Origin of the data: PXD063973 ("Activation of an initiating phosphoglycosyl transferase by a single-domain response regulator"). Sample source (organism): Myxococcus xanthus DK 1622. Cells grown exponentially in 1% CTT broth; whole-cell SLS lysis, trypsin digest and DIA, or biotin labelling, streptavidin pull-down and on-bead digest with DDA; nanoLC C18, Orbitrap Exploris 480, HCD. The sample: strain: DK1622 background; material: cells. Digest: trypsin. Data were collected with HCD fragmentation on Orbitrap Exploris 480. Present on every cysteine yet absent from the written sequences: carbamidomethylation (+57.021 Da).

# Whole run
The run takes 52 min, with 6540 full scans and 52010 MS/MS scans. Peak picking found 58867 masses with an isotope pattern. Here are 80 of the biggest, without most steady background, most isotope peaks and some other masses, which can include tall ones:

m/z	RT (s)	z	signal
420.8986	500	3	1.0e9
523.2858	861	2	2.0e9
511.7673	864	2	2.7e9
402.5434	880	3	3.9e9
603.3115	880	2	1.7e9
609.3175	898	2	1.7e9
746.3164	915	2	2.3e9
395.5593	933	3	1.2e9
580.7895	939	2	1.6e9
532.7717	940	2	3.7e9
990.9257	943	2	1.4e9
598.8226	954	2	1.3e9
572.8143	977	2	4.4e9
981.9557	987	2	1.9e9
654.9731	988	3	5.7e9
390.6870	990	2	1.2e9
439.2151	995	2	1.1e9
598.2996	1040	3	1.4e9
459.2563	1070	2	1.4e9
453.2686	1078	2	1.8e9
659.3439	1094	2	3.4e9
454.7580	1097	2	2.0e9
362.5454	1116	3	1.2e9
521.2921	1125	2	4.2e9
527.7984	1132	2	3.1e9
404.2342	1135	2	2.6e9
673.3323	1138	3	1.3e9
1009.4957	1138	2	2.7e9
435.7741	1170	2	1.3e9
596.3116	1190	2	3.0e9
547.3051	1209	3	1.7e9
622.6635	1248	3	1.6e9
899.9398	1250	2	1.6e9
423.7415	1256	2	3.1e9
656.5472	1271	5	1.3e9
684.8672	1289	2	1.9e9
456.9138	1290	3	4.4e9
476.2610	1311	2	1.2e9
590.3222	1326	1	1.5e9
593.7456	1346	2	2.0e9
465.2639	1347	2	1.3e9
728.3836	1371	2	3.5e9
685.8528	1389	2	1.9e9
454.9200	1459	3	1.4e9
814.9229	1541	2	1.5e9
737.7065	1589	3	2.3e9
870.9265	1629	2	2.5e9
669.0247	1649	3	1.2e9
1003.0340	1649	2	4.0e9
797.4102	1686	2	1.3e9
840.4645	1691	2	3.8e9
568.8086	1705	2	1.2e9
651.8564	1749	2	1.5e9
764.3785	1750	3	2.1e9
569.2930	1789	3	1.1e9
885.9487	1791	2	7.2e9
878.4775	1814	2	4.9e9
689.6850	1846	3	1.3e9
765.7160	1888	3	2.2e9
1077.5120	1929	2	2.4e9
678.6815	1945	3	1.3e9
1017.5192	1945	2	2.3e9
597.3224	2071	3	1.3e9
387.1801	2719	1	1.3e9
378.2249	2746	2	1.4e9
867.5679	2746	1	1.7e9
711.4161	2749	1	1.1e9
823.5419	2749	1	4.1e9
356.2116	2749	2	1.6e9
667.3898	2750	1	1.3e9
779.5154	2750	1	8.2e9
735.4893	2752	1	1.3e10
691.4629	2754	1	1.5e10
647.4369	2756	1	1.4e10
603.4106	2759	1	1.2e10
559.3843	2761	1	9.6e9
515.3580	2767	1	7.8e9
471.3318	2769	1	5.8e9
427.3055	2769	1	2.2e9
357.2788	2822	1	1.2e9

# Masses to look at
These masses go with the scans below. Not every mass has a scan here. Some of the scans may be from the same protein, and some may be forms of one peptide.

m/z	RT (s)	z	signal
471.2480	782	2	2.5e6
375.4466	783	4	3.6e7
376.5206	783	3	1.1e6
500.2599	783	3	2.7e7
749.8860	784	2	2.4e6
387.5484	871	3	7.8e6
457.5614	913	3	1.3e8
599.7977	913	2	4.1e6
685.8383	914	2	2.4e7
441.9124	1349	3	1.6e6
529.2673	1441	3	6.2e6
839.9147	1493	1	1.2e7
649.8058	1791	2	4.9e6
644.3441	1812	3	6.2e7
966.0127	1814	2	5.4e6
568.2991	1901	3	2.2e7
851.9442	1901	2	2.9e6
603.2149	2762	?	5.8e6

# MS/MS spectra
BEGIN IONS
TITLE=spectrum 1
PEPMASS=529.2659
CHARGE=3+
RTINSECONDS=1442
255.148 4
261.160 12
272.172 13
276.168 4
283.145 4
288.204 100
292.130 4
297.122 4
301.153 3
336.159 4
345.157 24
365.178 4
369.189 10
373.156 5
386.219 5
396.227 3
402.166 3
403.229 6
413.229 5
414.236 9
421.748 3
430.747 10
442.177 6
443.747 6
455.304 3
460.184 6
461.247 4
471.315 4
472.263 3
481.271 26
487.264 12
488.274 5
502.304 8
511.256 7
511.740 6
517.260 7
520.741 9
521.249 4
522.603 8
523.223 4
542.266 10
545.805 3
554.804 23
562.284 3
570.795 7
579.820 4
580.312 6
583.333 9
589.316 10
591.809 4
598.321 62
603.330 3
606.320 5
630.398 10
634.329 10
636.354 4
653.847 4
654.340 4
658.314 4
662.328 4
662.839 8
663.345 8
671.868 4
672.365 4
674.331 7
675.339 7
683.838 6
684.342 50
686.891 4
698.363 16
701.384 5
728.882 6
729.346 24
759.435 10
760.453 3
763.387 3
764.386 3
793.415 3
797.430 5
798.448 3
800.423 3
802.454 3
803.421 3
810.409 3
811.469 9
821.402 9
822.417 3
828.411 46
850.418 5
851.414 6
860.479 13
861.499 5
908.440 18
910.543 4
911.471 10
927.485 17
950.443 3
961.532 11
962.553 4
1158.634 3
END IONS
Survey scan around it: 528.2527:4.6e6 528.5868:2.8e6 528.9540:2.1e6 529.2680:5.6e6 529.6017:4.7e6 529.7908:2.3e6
Matched peaks:
mz,ion
288.204,y2
403.229,y3
502.304,y4
630.398,y5
759.435,y6
860.479,y7
430.747,y7++
961.532,y8
481.271,y8++
554.804,y9++
598.321,y10++
728.882,y13++
421.748,y7-H2O++
472.263,y8-H2O++
545.805,y9-H2O++
589.316,y10-H2O++
662.839,y11-H2O++
663.345,y11-NH3++
373.156,b4-H2O
460.184,b5-H2O
292.130,int(GFS)
Possible peptides:
* EGGFSFTTEKVDIR	secure, 99%
Protein: Glutathione S-transferase (gst, Q1CZB6)

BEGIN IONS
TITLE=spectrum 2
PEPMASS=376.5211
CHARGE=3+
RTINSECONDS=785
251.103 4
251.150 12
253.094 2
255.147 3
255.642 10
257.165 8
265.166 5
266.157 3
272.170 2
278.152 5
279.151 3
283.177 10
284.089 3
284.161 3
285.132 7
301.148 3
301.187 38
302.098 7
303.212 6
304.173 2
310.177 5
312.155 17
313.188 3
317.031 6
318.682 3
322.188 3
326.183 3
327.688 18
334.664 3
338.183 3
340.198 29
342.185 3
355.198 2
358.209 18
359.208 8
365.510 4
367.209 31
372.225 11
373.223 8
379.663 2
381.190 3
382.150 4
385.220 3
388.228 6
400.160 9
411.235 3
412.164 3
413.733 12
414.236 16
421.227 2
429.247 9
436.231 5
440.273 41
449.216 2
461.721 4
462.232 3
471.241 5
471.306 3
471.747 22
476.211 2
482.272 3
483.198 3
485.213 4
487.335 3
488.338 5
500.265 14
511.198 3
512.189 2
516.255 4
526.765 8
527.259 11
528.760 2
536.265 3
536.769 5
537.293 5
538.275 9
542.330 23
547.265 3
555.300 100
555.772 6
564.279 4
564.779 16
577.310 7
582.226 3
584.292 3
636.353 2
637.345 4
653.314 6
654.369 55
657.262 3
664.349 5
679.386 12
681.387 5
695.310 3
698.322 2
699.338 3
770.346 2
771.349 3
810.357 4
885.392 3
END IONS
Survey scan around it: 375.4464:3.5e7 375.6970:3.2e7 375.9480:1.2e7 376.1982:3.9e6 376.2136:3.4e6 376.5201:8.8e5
Matched peaks:
mz,ion
358.209,y3
542.330,y5
679.386,y6
340.198,y6++
413.733,y7++
471.241,y8++
302.098,b3
657.262,b6
770.346,b7
526.765,y9-H2O++
527.259,y9-NH3++
284.089,b3-H2O
564.279,precursor++
Possible peptides:
* GEDFHAINPK	secure, 98%
Protein: Glutathione S-transferase (gst, Q1CZB6)

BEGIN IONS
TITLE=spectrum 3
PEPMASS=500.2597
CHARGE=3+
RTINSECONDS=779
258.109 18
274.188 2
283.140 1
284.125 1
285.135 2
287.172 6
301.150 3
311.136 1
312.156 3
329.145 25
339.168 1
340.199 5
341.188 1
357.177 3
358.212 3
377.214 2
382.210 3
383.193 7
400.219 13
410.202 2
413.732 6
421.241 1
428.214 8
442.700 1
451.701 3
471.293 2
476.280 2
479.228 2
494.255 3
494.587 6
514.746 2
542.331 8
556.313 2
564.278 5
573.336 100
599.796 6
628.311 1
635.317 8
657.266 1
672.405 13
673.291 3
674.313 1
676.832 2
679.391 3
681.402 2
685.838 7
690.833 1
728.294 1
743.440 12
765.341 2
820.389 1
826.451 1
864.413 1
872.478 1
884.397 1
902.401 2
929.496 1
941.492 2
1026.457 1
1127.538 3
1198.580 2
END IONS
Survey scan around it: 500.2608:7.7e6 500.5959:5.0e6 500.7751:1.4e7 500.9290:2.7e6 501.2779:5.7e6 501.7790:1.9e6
Compared with scan 2, this peptide measures about 371.22 Da heavier. The two peak together, so the shorter may have broken off the longer in the ion source. The peaks in common include scan 2's y3, y5, y6, y6++ and y7++.
Matched peaks:
mz,ion
358.212,y3
471.293,y4
542.331,y5
679.391,y6
340.199,y6++
826.451,y7
413.732,y7++
941.492,y8
1127.538,y10
564.278,y10++
1198.580,y11
599.796,y11++
635.317,y12++
685.838,y13++
820.389,b8
479.228,b9++
514.746,b10++
628.311,b12++
676.832,b13++
341.188,y3-NH3
494.255,precursor-H2O+++
494.587,precursor-NH3+++
301.150,int(TAAG)
Possible peptides:
* KTAAGEDFHAINPK	secure, 99%
Protein: Glutathione S-transferase (gst, Q1CZB6)
Looks chimeric with: AGEAVPVTTR (2+, m/z 500.78): b3 258.109, b4 329.145, y3 377.214, b5 428.214, y5 573.336, y6 672.405, y7 743.440

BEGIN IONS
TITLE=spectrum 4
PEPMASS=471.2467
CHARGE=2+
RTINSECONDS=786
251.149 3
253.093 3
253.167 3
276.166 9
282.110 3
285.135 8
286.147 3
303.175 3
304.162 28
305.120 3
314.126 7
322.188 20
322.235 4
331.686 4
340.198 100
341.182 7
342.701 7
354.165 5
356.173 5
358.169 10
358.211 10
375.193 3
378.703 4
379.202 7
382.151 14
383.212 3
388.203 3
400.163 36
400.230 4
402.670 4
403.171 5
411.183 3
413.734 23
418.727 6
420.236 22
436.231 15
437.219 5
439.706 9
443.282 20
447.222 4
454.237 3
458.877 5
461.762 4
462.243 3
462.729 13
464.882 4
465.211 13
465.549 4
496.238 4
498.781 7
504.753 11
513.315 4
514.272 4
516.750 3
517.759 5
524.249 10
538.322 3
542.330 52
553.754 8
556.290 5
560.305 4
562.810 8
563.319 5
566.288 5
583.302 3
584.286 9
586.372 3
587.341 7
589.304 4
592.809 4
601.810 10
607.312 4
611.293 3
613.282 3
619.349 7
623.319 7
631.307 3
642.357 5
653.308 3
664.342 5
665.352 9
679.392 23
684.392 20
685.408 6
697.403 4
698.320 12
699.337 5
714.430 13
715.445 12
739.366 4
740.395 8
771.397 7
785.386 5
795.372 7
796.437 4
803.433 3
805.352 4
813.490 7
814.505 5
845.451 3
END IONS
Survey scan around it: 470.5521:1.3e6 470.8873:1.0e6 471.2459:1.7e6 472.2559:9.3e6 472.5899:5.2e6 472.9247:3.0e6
Relative to scan 2, this peptide measures about 186.06 Da lighter. The two peak together, so the shorter may have broken off the longer in the ion source. Shared peaks include scan 2's y3, y5, y6, y6++ and y7++. Shifted by that mass: scan 2's b7 to 584.286 (b5 here).
Matched peaks:
mz,ion
358.211,y3
542.330,y5
679.392,y6
340.198,y6++
413.734,y7++
400.163,b3
584.286,b5
698.320,b6
795.372,b7
341.182,y3-NH3
331.686,y6-NH3++
382.151,b3-H2O
556.290,a5
462.243,precursor-H2O++
462.729,precursor-NH3++
322.188,int(HAI)
356.173,int(FHA)
436.231,int(HAIN)
Possible peptides:
* DFHAINPK	secure, 99%
Protein: Glutathione S-transferase (gst, Q1CZB6)

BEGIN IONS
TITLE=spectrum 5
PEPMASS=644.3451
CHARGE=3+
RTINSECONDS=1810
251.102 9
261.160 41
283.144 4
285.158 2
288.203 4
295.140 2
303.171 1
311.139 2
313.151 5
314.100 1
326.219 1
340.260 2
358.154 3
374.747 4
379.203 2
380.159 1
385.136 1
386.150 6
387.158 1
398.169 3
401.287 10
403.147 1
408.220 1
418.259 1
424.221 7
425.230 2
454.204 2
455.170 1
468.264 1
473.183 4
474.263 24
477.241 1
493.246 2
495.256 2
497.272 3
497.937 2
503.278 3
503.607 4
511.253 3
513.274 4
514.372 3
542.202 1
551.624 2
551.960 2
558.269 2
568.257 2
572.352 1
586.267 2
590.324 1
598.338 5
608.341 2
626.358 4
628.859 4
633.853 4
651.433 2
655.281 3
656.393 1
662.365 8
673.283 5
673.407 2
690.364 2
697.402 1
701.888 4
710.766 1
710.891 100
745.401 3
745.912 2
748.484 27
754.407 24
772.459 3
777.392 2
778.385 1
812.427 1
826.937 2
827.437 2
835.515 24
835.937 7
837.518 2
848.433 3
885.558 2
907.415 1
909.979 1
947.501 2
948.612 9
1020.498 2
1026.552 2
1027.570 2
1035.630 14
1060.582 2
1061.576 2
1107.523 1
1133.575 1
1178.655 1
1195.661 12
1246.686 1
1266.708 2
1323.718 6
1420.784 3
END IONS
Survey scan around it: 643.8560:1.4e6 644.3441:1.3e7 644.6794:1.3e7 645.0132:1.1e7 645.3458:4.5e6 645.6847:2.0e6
Matched peaks:
mz,ion
288.203,y2
401.287,y3
514.372,y4
651.433,y5
326.219,y5++
748.484,y6
374.747,y6++
835.515,y7
418.259,y7++
1035.630,y9
1195.661,y10
598.338,y10++
1266.708,y11
633.853,y11++
1323.718,y12
662.365,y12++
1420.784,y13
710.891,y13++
754.407,y14++
835.937,y15++
261.160,b2
424.221,b3
511.253,b4
701.888,y13-H2O++
745.401,y14-H2O++
826.937,y15-H2O++
493.246,b4-H2O
251.102,int(YS)
283.144,int(FY-CO)
311.139,int(FY)
313.151,int(SPGA)
340.260,int(IIL)
380.159,int(FYS-H2O)
386.150,int(PGAC)
398.169,int(FYS)
473.183,int(PGACS)
586.267,int(PGACSL)
827.437,y15-H2O++ isotope
Possible peptides:
* LFYSPGACSLSPHIILR	secure, 99%
Protein: Glutathione S-transferase (gst, Q1CZB6)

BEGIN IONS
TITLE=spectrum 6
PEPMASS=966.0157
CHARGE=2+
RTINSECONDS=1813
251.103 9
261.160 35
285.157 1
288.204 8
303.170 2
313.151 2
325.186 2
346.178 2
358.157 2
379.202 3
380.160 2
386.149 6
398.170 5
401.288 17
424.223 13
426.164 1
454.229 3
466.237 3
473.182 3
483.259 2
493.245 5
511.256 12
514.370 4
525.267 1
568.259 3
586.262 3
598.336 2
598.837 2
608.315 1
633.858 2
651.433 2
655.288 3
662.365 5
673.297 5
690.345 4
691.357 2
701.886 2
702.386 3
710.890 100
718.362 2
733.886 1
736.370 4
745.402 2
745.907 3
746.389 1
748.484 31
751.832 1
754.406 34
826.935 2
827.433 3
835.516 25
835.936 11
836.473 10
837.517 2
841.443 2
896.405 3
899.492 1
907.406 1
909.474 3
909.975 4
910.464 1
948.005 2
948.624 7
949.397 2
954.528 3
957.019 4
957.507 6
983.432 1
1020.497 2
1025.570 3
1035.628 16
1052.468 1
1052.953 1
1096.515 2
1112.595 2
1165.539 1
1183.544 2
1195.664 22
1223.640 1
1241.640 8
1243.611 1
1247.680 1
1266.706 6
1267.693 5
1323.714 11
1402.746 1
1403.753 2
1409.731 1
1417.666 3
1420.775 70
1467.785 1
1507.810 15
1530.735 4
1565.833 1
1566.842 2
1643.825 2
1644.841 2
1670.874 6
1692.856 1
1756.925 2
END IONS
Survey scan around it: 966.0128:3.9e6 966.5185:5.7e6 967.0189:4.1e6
The same neutral mass as scan 5, at another charge and at about the same time. Recurring here: scan 5's y11, y11++, y12, y12++, y13, y13++, y14++ and y15++.
Matched peaks:
mz,ion
288.204,y2
401.288,y3
514.370,y4
651.433,y5
748.484,y6
835.516,y7
1035.628,y9
1195.664,y10
598.336,y10++
1266.706,y11
633.858,y11++
1323.714,y12
662.365,y12++
1420.775,y13
710.890,y13++
1507.810,y14
754.406,y14++
1670.874,y15
835.936,y15++
909.474,y16++
261.160,b2
424.223,b3
511.256,b4
608.315,b5
736.370,b7
896.405,b8
983.432,b9
1096.515,b10
1183.544,b11
1417.666,b13
1530.735,b14
1643.825,b15
1756.925,b16
1403.753,y13-NH3
701.886,y13-H2O++
702.386,y13-NH3++
745.402,y14-H2O++
826.935,y15-H2O++
827.433,y15-NH3++
493.245,b4-H2O
718.362,b7-H2O
1165.539,b11-H2O
483.259,a4
957.019,precursor-H2O++
957.507,precursor-NH3++
251.103,int(YS)
313.151,int(SPGA)
380.160,int(FYS-H2O)
386.149,int(PGAC)
398.170,int(FYS)
473.182,int(PGACS)
598.837,y10++ isotope
745.907,y14-H2O++ isotope
909.975,y16++ isotope
1644.841,b15 isotope
Possible peptides:
* LFYSPGACSLSPHIILR	secure, 99%
Protein: Glutathione S-transferase (gst, Q1CZB6)

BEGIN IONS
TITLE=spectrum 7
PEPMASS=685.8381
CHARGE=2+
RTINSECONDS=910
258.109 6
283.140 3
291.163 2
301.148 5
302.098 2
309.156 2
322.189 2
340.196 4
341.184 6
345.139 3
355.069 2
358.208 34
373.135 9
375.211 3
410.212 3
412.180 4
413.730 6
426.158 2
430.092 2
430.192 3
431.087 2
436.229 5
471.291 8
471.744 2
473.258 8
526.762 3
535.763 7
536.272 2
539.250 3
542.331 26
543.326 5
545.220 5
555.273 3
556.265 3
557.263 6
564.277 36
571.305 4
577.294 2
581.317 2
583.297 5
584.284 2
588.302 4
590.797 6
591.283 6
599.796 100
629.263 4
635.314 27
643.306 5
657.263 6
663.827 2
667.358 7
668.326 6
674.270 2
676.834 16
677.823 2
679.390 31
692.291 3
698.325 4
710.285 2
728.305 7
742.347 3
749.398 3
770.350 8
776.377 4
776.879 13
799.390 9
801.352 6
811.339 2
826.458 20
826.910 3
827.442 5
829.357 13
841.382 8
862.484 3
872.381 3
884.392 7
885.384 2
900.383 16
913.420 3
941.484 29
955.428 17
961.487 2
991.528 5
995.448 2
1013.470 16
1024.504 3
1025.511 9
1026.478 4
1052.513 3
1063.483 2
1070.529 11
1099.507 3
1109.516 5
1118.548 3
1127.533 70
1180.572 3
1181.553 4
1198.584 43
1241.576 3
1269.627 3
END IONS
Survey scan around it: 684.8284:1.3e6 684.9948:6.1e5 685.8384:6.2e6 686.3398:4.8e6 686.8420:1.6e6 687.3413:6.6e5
Compared with scan 3, the neutral mass is about 128.10 Da lighter. Recurring here: scan 3's y6++, y7, y7++, y8, y10++, y11, y11++ and y12++. Shifted by that mass: that scan's b8 to 692.291 (b7 here).
Matched peaks:
mz,ion
358.208,y3
471.291,y4
542.331,y5
679.390,y6
340.196,y6++
826.458,y7
413.730,y7++
941.484,y8
1070.529,y9
535.763,y9++
564.277,y10++
1198.584,y11
599.796,y11++
1269.627,y12
635.314,y12++
301.148,b4
430.192,b5
545.220,b6
692.291,b7
829.357,b8
900.383,b9
1013.470,b10
341.184,y3-NH3
1052.513,y9-H2O
526.762,y9-H2O++
555.273,y10-H2O++
1180.572,y11-H2O
1181.553,y11-NH3
590.797,y11-H2O++
591.283,y11-NH3++
283.140,b4-H2O
412.180,b5-H2O
674.270,b7-H2O
811.339,b8-H2O
995.448,b10-H2O
1109.516,b11-H2O
801.352,a8
676.834,precursor-H2O++
258.109,int(AGE)
302.098,int(GED)
322.189,int(HAI)
373.135,int(AGED)
436.229,int(HAIN)
Possible peptides:
* TAAGEDFHAINPK	secure, 99%
Protein: Glutathione S-transferase (gst, Q1CZB6)

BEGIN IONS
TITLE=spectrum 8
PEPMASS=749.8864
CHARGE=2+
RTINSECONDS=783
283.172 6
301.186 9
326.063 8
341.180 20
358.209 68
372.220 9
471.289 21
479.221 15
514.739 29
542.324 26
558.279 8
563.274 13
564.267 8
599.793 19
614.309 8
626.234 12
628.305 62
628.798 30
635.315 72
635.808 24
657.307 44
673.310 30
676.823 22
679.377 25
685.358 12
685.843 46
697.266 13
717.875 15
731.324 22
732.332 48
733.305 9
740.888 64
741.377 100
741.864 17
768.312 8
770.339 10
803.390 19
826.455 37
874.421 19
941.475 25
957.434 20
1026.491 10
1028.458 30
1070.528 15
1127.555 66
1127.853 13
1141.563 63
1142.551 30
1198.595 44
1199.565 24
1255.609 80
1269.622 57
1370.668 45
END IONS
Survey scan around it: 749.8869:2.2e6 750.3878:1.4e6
The same neutral mass as scan 3, at another charge and at about the same time. Recurring here: scan 3's y7, y8, y10, y10++, y11, y11++, y12++ and y13++.
Matched peaks:
mz,ion
358.209,y3
471.289,y4
542.324,y5
679.377,y6
826.455,y7
941.475,y8
1070.528,y9
1127.555,y10
564.267,y10++
1198.595,y11
599.793,y11++
1269.622,y12
635.315,y12++
1370.668,y13
685.843,y13++
301.186,b3
372.220,b4
558.279,b6
673.310,b7
957.434,b9
479.221,b9++
514.739,b10++
1141.563,b11
1255.609,b12
628.305,b12++
676.823,b13++
341.180,y3-NH3
283.172,b3-H2O
740.888,precursor-H2O++
741.377,precursor-NH3++
Possible peptides:
* KTAAGEDFHAINPK	secure, 99%
Protein: Glutathione S-transferase (gst, Q1CZB6)

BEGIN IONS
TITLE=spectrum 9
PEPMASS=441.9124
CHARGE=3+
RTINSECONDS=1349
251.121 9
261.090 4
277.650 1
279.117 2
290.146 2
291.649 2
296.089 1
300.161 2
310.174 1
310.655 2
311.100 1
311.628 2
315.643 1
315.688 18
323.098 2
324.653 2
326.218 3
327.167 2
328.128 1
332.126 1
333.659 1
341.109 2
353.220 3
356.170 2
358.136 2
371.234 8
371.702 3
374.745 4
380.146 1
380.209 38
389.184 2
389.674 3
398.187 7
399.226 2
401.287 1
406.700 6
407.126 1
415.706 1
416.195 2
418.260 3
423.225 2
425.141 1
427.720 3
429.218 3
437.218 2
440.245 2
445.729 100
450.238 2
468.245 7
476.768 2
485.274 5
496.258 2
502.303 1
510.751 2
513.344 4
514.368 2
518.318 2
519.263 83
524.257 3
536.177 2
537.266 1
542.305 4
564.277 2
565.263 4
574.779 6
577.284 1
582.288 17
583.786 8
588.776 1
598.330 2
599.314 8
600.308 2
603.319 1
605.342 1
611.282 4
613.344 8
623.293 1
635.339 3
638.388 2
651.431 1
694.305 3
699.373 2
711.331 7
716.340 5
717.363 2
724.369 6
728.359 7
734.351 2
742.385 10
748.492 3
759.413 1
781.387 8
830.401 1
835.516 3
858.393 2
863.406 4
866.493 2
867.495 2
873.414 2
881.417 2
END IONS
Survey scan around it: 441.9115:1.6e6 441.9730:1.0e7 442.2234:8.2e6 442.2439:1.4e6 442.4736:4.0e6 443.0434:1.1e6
Against scan 5, the neutral mass is about 607.30 Da lighter. Recurring here: scan 5's y4, y5, y5++, y6, y6++, y7, y7++ and y10++.
Matched peaks:
mz,ion
401.287,y3
514.368,y4
651.431,y5
326.218,y5++
748.492,y6
374.745,y6++
835.516,y7
418.260,y7++
518.318,y9++
598.330,y10++
399.226,y10+++
Possible peptides:
* GACSLSPHIILR	favoured, 65%
Protein: Glutathione S-transferase (gst, Q1CZB6), if the peptide is right

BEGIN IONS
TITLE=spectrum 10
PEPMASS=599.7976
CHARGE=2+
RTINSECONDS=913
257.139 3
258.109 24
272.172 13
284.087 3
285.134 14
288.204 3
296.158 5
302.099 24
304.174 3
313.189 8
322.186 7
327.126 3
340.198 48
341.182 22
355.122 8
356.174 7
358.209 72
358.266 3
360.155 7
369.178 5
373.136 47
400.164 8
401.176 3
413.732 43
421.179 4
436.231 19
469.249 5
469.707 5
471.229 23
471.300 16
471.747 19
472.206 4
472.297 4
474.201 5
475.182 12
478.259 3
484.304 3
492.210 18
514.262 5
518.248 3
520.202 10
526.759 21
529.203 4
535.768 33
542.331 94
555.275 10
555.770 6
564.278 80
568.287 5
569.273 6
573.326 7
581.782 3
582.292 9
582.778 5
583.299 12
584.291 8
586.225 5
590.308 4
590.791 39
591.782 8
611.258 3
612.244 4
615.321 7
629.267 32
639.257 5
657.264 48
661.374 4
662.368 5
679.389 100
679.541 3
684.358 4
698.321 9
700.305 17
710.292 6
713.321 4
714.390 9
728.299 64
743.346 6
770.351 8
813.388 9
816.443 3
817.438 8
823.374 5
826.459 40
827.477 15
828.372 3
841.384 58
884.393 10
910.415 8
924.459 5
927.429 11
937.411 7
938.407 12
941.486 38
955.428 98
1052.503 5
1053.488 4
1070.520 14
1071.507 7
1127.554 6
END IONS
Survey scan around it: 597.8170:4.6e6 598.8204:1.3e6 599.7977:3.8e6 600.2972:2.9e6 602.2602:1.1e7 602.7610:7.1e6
Against scan 2, the neutral mass is about 71.04 Da heavier. Shared peaks include that scan's y3, y5, y6, y6++ and y7++. Shifted by that mass: that scan's b3 to 373.136 (b4 here), b6 to 728.299 (b7 here), b7 to 841.384 (b8 here).
Matched peaks:
mz,ion
358.209,y3
542.331,y5
679.389,y6
340.198,y6++
826.459,y7
413.732,y7++
941.486,y8
1070.520,y9
535.768,y9++
1127.554,y10
564.278,y10++
258.109,b3
373.136,b4
520.202,b5
657.264,b6
728.299,b7
841.384,b8
955.428,b9
341.182,y3-NH3
662.368,y6-NH3
924.459,y8-NH3
526.759,y9-H2O++
555.275,y10-H2O++
555.770,y10-NH3++
355.122,b4-H2O
639.257,b6-H2O
710.292,b7-H2O
823.374,b8-H2O
937.411,b9-H2O
938.407,b9-NH3
469.707,b9-NH3++
492.210,a5
629.267,a6
700.305,a7
813.388,a8
927.429,a9
590.791,precursor-H2O++
257.139,int(FH-CO)
284.087,int(GED-H2O)
285.134,int(FH)
302.099,int(GED)
322.186,int(HAI)
356.174,int(FHA)
400.164,int(DFH)
436.231,int(HAIN)
529.203,int(EDFH)
Possible peptides:
* AGEDFHAINPK	secure, 99%
Protein: Glutathione S-transferase (gst, Q1CZB6)

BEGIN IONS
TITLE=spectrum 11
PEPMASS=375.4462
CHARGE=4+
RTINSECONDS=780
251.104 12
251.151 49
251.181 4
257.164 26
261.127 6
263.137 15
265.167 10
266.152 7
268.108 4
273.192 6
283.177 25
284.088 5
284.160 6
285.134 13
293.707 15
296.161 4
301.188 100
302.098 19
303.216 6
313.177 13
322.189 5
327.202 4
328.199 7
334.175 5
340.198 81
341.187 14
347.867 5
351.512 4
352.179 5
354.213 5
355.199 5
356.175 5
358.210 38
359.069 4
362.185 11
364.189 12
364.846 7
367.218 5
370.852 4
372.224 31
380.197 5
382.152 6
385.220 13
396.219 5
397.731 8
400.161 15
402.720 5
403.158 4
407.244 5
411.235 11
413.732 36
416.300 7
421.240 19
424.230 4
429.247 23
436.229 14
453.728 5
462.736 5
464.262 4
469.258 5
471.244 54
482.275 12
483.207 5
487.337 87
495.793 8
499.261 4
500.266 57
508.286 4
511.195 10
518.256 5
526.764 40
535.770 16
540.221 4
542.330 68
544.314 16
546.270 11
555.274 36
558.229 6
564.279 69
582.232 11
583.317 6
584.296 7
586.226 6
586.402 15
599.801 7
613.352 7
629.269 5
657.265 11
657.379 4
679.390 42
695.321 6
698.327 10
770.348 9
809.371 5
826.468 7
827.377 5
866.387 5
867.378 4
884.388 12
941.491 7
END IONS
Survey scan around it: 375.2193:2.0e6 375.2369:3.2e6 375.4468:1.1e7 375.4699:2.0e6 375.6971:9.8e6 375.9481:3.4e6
Same neutral mass as scan 3, at another charge and at about the same time. Shared peaks include that scan's y5, y6, y6++, y7, y7++, y8, y10++ and y11++.
Matched peaks:
mz,ion
358.210,y3
542.330,y5
679.390,y6
340.198,y6++
826.468,y7
413.732,y7++
941.491,y8
471.244,y8++
535.770,y9++
564.279,y10++
599.801,y11++
301.188,b3
372.224,b4
429.247,b5
341.187,y3-NH3
462.736,y8-NH3++
526.764,y9-H2O++
555.274,y10-H2O++
283.177,b3-H2O
284.160,b3-NH3
354.213,b4-H2O
355.199,b4-NH3
411.235,b5-H2O
273.192,a3
284.088,int(GED-H2O)
285.134,int(FH)
302.098,int(GED)
322.189,int(HAI)
356.175,int(FHA)
400.161,int(DFH)
436.229,int(HAIN)
469.258,int(FHAI)
Possible peptides:
* KTAAGEDFHAINPK	secure, 99%
Protein: Glutathione S-transferase (gst, Q1CZB6)

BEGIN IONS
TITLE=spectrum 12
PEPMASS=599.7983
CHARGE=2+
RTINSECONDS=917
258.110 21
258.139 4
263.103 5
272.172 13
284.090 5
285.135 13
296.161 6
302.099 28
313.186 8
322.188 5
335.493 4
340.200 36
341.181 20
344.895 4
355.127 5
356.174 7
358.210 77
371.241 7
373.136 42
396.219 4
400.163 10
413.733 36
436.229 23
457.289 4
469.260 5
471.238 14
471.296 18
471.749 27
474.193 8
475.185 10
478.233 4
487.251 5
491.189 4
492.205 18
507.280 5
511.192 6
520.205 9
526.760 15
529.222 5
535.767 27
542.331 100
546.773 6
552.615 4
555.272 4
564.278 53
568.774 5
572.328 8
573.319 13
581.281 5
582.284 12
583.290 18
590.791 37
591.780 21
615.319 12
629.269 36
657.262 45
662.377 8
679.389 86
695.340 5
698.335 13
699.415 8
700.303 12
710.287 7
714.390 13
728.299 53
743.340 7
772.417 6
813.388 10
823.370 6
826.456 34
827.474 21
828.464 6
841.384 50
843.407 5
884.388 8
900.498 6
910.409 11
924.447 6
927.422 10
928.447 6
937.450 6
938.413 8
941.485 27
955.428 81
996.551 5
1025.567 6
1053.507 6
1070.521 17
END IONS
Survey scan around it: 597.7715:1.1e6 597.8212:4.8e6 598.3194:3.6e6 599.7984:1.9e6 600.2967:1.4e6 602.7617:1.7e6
Same precursor as scan 10 and at about the same time. The peaks in common include that scan's y6, y6++, y7, y7++, y8, y9, y9++ and y10++.
Matched peaks:
mz,ion
358.210,y3
471.296,y4
542.331,y5
679.389,y6
340.200,y6++
826.456,y7
413.733,y7++
941.485,y8
1070.521,y9
535.767,y9++
564.278,y10++
258.110,b3
373.136,b4
520.205,b5
657.262,b6
728.299,b7
841.384,b8
955.428,b9
341.181,y3-NH3
924.447,y8-NH3
1053.507,y9-NH3
526.760,y9-H2O++
555.272,y10-H2O++
355.127,b4-H2O
710.287,b7-H2O
823.370,b8-H2O
629.269,a6
700.303,a7
813.388,a8
590.791,precursor-H2O++
263.103,int(DF)
284.090,int(GED-H2O)
285.135,int(FH)
302.099,int(GED)
322.188,int(HAI)
356.174,int(FHA)
400.163,int(DFH)
436.229,int(HAIN)
469.260,int(FHAI)
Possible peptides:
* AGEDFHAINPK	secure, 99%
Protein: Glutathione S-transferase (gst, Q1CZB6)

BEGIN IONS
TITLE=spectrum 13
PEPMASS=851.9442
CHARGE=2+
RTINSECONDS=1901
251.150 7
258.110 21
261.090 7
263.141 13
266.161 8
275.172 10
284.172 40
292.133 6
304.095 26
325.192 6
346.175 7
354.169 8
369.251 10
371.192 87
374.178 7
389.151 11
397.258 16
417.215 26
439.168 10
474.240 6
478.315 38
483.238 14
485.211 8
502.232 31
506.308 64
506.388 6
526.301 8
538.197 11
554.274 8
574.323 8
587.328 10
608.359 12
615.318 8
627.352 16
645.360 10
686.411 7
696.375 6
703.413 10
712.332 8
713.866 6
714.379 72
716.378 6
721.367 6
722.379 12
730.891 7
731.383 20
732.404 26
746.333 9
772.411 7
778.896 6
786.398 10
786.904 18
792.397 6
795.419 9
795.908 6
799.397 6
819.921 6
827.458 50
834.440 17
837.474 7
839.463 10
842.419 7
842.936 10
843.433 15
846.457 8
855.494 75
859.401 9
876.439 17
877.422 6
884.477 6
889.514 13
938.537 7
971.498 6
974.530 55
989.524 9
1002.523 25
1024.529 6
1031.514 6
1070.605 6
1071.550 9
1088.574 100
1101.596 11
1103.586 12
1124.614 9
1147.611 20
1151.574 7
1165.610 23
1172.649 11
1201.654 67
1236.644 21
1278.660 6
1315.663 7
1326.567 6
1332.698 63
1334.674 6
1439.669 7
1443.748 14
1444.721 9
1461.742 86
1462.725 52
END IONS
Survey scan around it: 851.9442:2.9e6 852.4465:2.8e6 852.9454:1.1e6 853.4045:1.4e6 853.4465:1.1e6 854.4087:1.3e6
Matched peaks:
mz,ion
284.172,y2
397.258,y3
526.301,y4
627.352,y5
714.379,y6
827.458,y7
974.530,y8
1088.574,y9
1201.654,y10
1332.698,y11
1461.742,y12
731.383,y12++
795.419,y13++
371.192,b3
502.232,b4
615.318,b5
876.439,b7
989.524,b8
778.896,b13++
266.161,y2-H2O
696.375,y6-H2O
1071.550,y9-NH3
1315.663,y11-NH3
1443.748,y12-H2O
1444.721,y12-NH3
722.379,y12-H2O++
786.398,y13-H2O++
786.904,y13-NH3++
354.169,b3-NH3
485.211,b4-NH3
712.332,b6-NH3
859.401,b7-NH3
971.498,b8-H2O
474.240,a4
842.936,precursor-H2O++
843.433,precursor-NH3++
251.150,int(IH)
258.110,int(QE)
261.090,int(EM)
374.178,int(EML)
389.151,int(QEM)
Possible peptides:
* LQEMLNFISTEIHK	secure, 99%
Protein: Glutathione S-transferase (gst, Q1CZB6)

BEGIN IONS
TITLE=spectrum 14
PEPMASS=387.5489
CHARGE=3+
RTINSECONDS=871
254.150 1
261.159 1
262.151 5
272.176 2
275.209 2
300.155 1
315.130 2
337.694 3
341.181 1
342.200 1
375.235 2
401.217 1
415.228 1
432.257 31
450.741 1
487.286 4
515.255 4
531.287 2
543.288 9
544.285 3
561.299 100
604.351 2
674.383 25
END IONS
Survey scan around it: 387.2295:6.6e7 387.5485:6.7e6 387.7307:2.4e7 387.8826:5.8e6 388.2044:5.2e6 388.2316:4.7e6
Matched peaks:
mz,ion
275.209,y2
487.286,y4
415.228,y7++
450.741,y8++
261.159,b2
Possible peptides:
* FLADQVPDKK	favoured, 80%
Protein: Glutathione S-transferase (gst, Q1CZB6), if the peptide is right

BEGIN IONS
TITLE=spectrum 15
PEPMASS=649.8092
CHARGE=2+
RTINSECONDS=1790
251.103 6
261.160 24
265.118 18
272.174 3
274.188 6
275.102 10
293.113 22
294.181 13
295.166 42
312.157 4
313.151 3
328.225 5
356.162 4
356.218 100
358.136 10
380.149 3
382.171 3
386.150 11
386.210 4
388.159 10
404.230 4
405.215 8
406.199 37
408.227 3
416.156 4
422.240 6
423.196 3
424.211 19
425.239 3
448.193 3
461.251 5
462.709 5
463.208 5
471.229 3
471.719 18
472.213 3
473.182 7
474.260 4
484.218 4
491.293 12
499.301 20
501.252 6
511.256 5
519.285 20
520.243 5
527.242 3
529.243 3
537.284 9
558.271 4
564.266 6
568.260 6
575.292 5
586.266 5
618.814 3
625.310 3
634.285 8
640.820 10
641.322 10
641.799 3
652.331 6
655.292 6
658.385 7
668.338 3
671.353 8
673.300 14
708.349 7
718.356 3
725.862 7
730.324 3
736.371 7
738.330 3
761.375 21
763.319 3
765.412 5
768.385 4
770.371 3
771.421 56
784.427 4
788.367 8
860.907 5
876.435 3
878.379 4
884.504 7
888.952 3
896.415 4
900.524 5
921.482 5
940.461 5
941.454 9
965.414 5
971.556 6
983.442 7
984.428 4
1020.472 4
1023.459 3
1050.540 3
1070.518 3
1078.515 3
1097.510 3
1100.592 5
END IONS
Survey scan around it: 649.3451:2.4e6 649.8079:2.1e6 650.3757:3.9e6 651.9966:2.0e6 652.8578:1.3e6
Compared with scan 5, this peptide measures about 632.41 Da lighter. Shared peaks include that scan's b2 and b4. Moved by the same mass: scan 5's y11 to 634.285 (y6 here), y13 to 788.367 (y8 here).
Matched peaks:
mz,ion
634.285,y6
788.367,y8
261.160,b2
511.256,b4
736.371,b7
896.415,b8
983.442,b9
673.300,y7-H2O
1020.472,y10-H2O
718.356,b7-H2O
878.379,b8-H2O
965.414,b9-H2O
1078.515,b10-H2O
Possible peptides:
* LFYSPGACSLSP	favoured, 75%
Protein: Glutathione S-transferase (gst, Q1CZB6), if the peptide is right

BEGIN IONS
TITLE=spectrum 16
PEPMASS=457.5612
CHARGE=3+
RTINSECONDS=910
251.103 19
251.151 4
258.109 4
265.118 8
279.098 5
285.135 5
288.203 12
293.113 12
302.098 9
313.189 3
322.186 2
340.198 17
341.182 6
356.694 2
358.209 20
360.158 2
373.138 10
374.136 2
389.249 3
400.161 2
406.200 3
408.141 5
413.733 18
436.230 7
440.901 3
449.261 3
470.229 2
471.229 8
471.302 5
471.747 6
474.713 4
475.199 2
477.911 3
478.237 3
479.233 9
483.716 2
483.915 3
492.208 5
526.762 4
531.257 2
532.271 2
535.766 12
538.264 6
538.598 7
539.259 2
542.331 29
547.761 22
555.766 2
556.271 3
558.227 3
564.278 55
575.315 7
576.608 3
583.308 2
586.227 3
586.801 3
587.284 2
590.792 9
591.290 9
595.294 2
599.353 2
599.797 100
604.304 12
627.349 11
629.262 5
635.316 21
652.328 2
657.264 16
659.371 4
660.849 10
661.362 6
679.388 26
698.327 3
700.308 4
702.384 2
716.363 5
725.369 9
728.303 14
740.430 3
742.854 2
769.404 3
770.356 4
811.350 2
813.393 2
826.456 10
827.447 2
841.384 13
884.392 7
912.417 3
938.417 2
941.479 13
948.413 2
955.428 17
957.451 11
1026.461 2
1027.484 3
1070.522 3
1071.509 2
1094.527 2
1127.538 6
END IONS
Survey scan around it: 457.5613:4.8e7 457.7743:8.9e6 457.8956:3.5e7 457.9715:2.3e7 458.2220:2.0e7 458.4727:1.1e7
Same neutral mass as scan 7, at another charge and at about the same time. Shared peaks include that scan's y7, y7++, y8, y9, y9++, y10++, y11++ and y12++.
Matched peaks:
mz,ion
358.209,y3
542.331,y5
679.388,y6
340.198,y6++
826.456,y7
413.733,y7++
941.479,y8
1070.522,y9
535.766,y9++
1127.538,y10
564.278,y10++
599.797,y11++
635.316,y12++
341.182,y3-NH3
526.762,y9-H2O++
555.766,y10-NH3++
590.792,y11-H2O++
258.109,int(AGE)
285.135,int(FH)
302.098,int(GED)
322.186,int(HAI)
373.138,int(AGED)
400.161,int(DFH)
436.230,int(HAIN)
556.271,y10-NH3++ isotope
591.290,y11-H2O++ isotope
Possible peptides:
* TAAGEDFHAINPK	secure, 99%
Protein: Glutathione S-transferase (gst, Q1CZB6)

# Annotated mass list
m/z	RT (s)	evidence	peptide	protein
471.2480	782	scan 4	DFHAINPK	gst
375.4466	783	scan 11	KTAAGEDFHAINPK	gst
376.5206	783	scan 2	GEDFHAINPK	gst
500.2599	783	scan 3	KTAAGEDFHAINPK	gst
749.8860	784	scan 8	KTAAGEDFHAINPK	gst
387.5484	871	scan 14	FLADQVPDKK (uncertain)	gst, if the peptide is right
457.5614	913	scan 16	TAAGEDFHAINPK	gst
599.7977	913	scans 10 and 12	AGEDFHAINPK	gst
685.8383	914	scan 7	TAAGEDFHAINPK	gst
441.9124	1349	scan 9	GACSLSPHIILR (uncertain)	gst, if the peptide is right
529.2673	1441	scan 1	EGGFSFTTEKVDIR	gst
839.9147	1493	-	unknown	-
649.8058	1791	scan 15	LFYSPGACSLSP (uncertain)	gst, if the peptide is right
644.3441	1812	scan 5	LFYSPGACSLSPHIILR	gst
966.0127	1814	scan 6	LFYSPGACSLSPHIILR	gst
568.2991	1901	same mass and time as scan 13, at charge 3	LQEMLNFISTEIHK	gst
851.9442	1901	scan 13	LQEMLNFISTEIHK	gst
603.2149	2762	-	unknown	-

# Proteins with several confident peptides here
- Scans 1, 2, 3, 4, 5, 6, 7, 8, 10, 11, 12, 13 and 16: 8 peptides of Glutathione S-transferase (gst, Q1CZB6). These scans cover residues 3-33, 36-49 and 94-107 of its 202 residues. Scans 9, 14 and 15 may belong here too.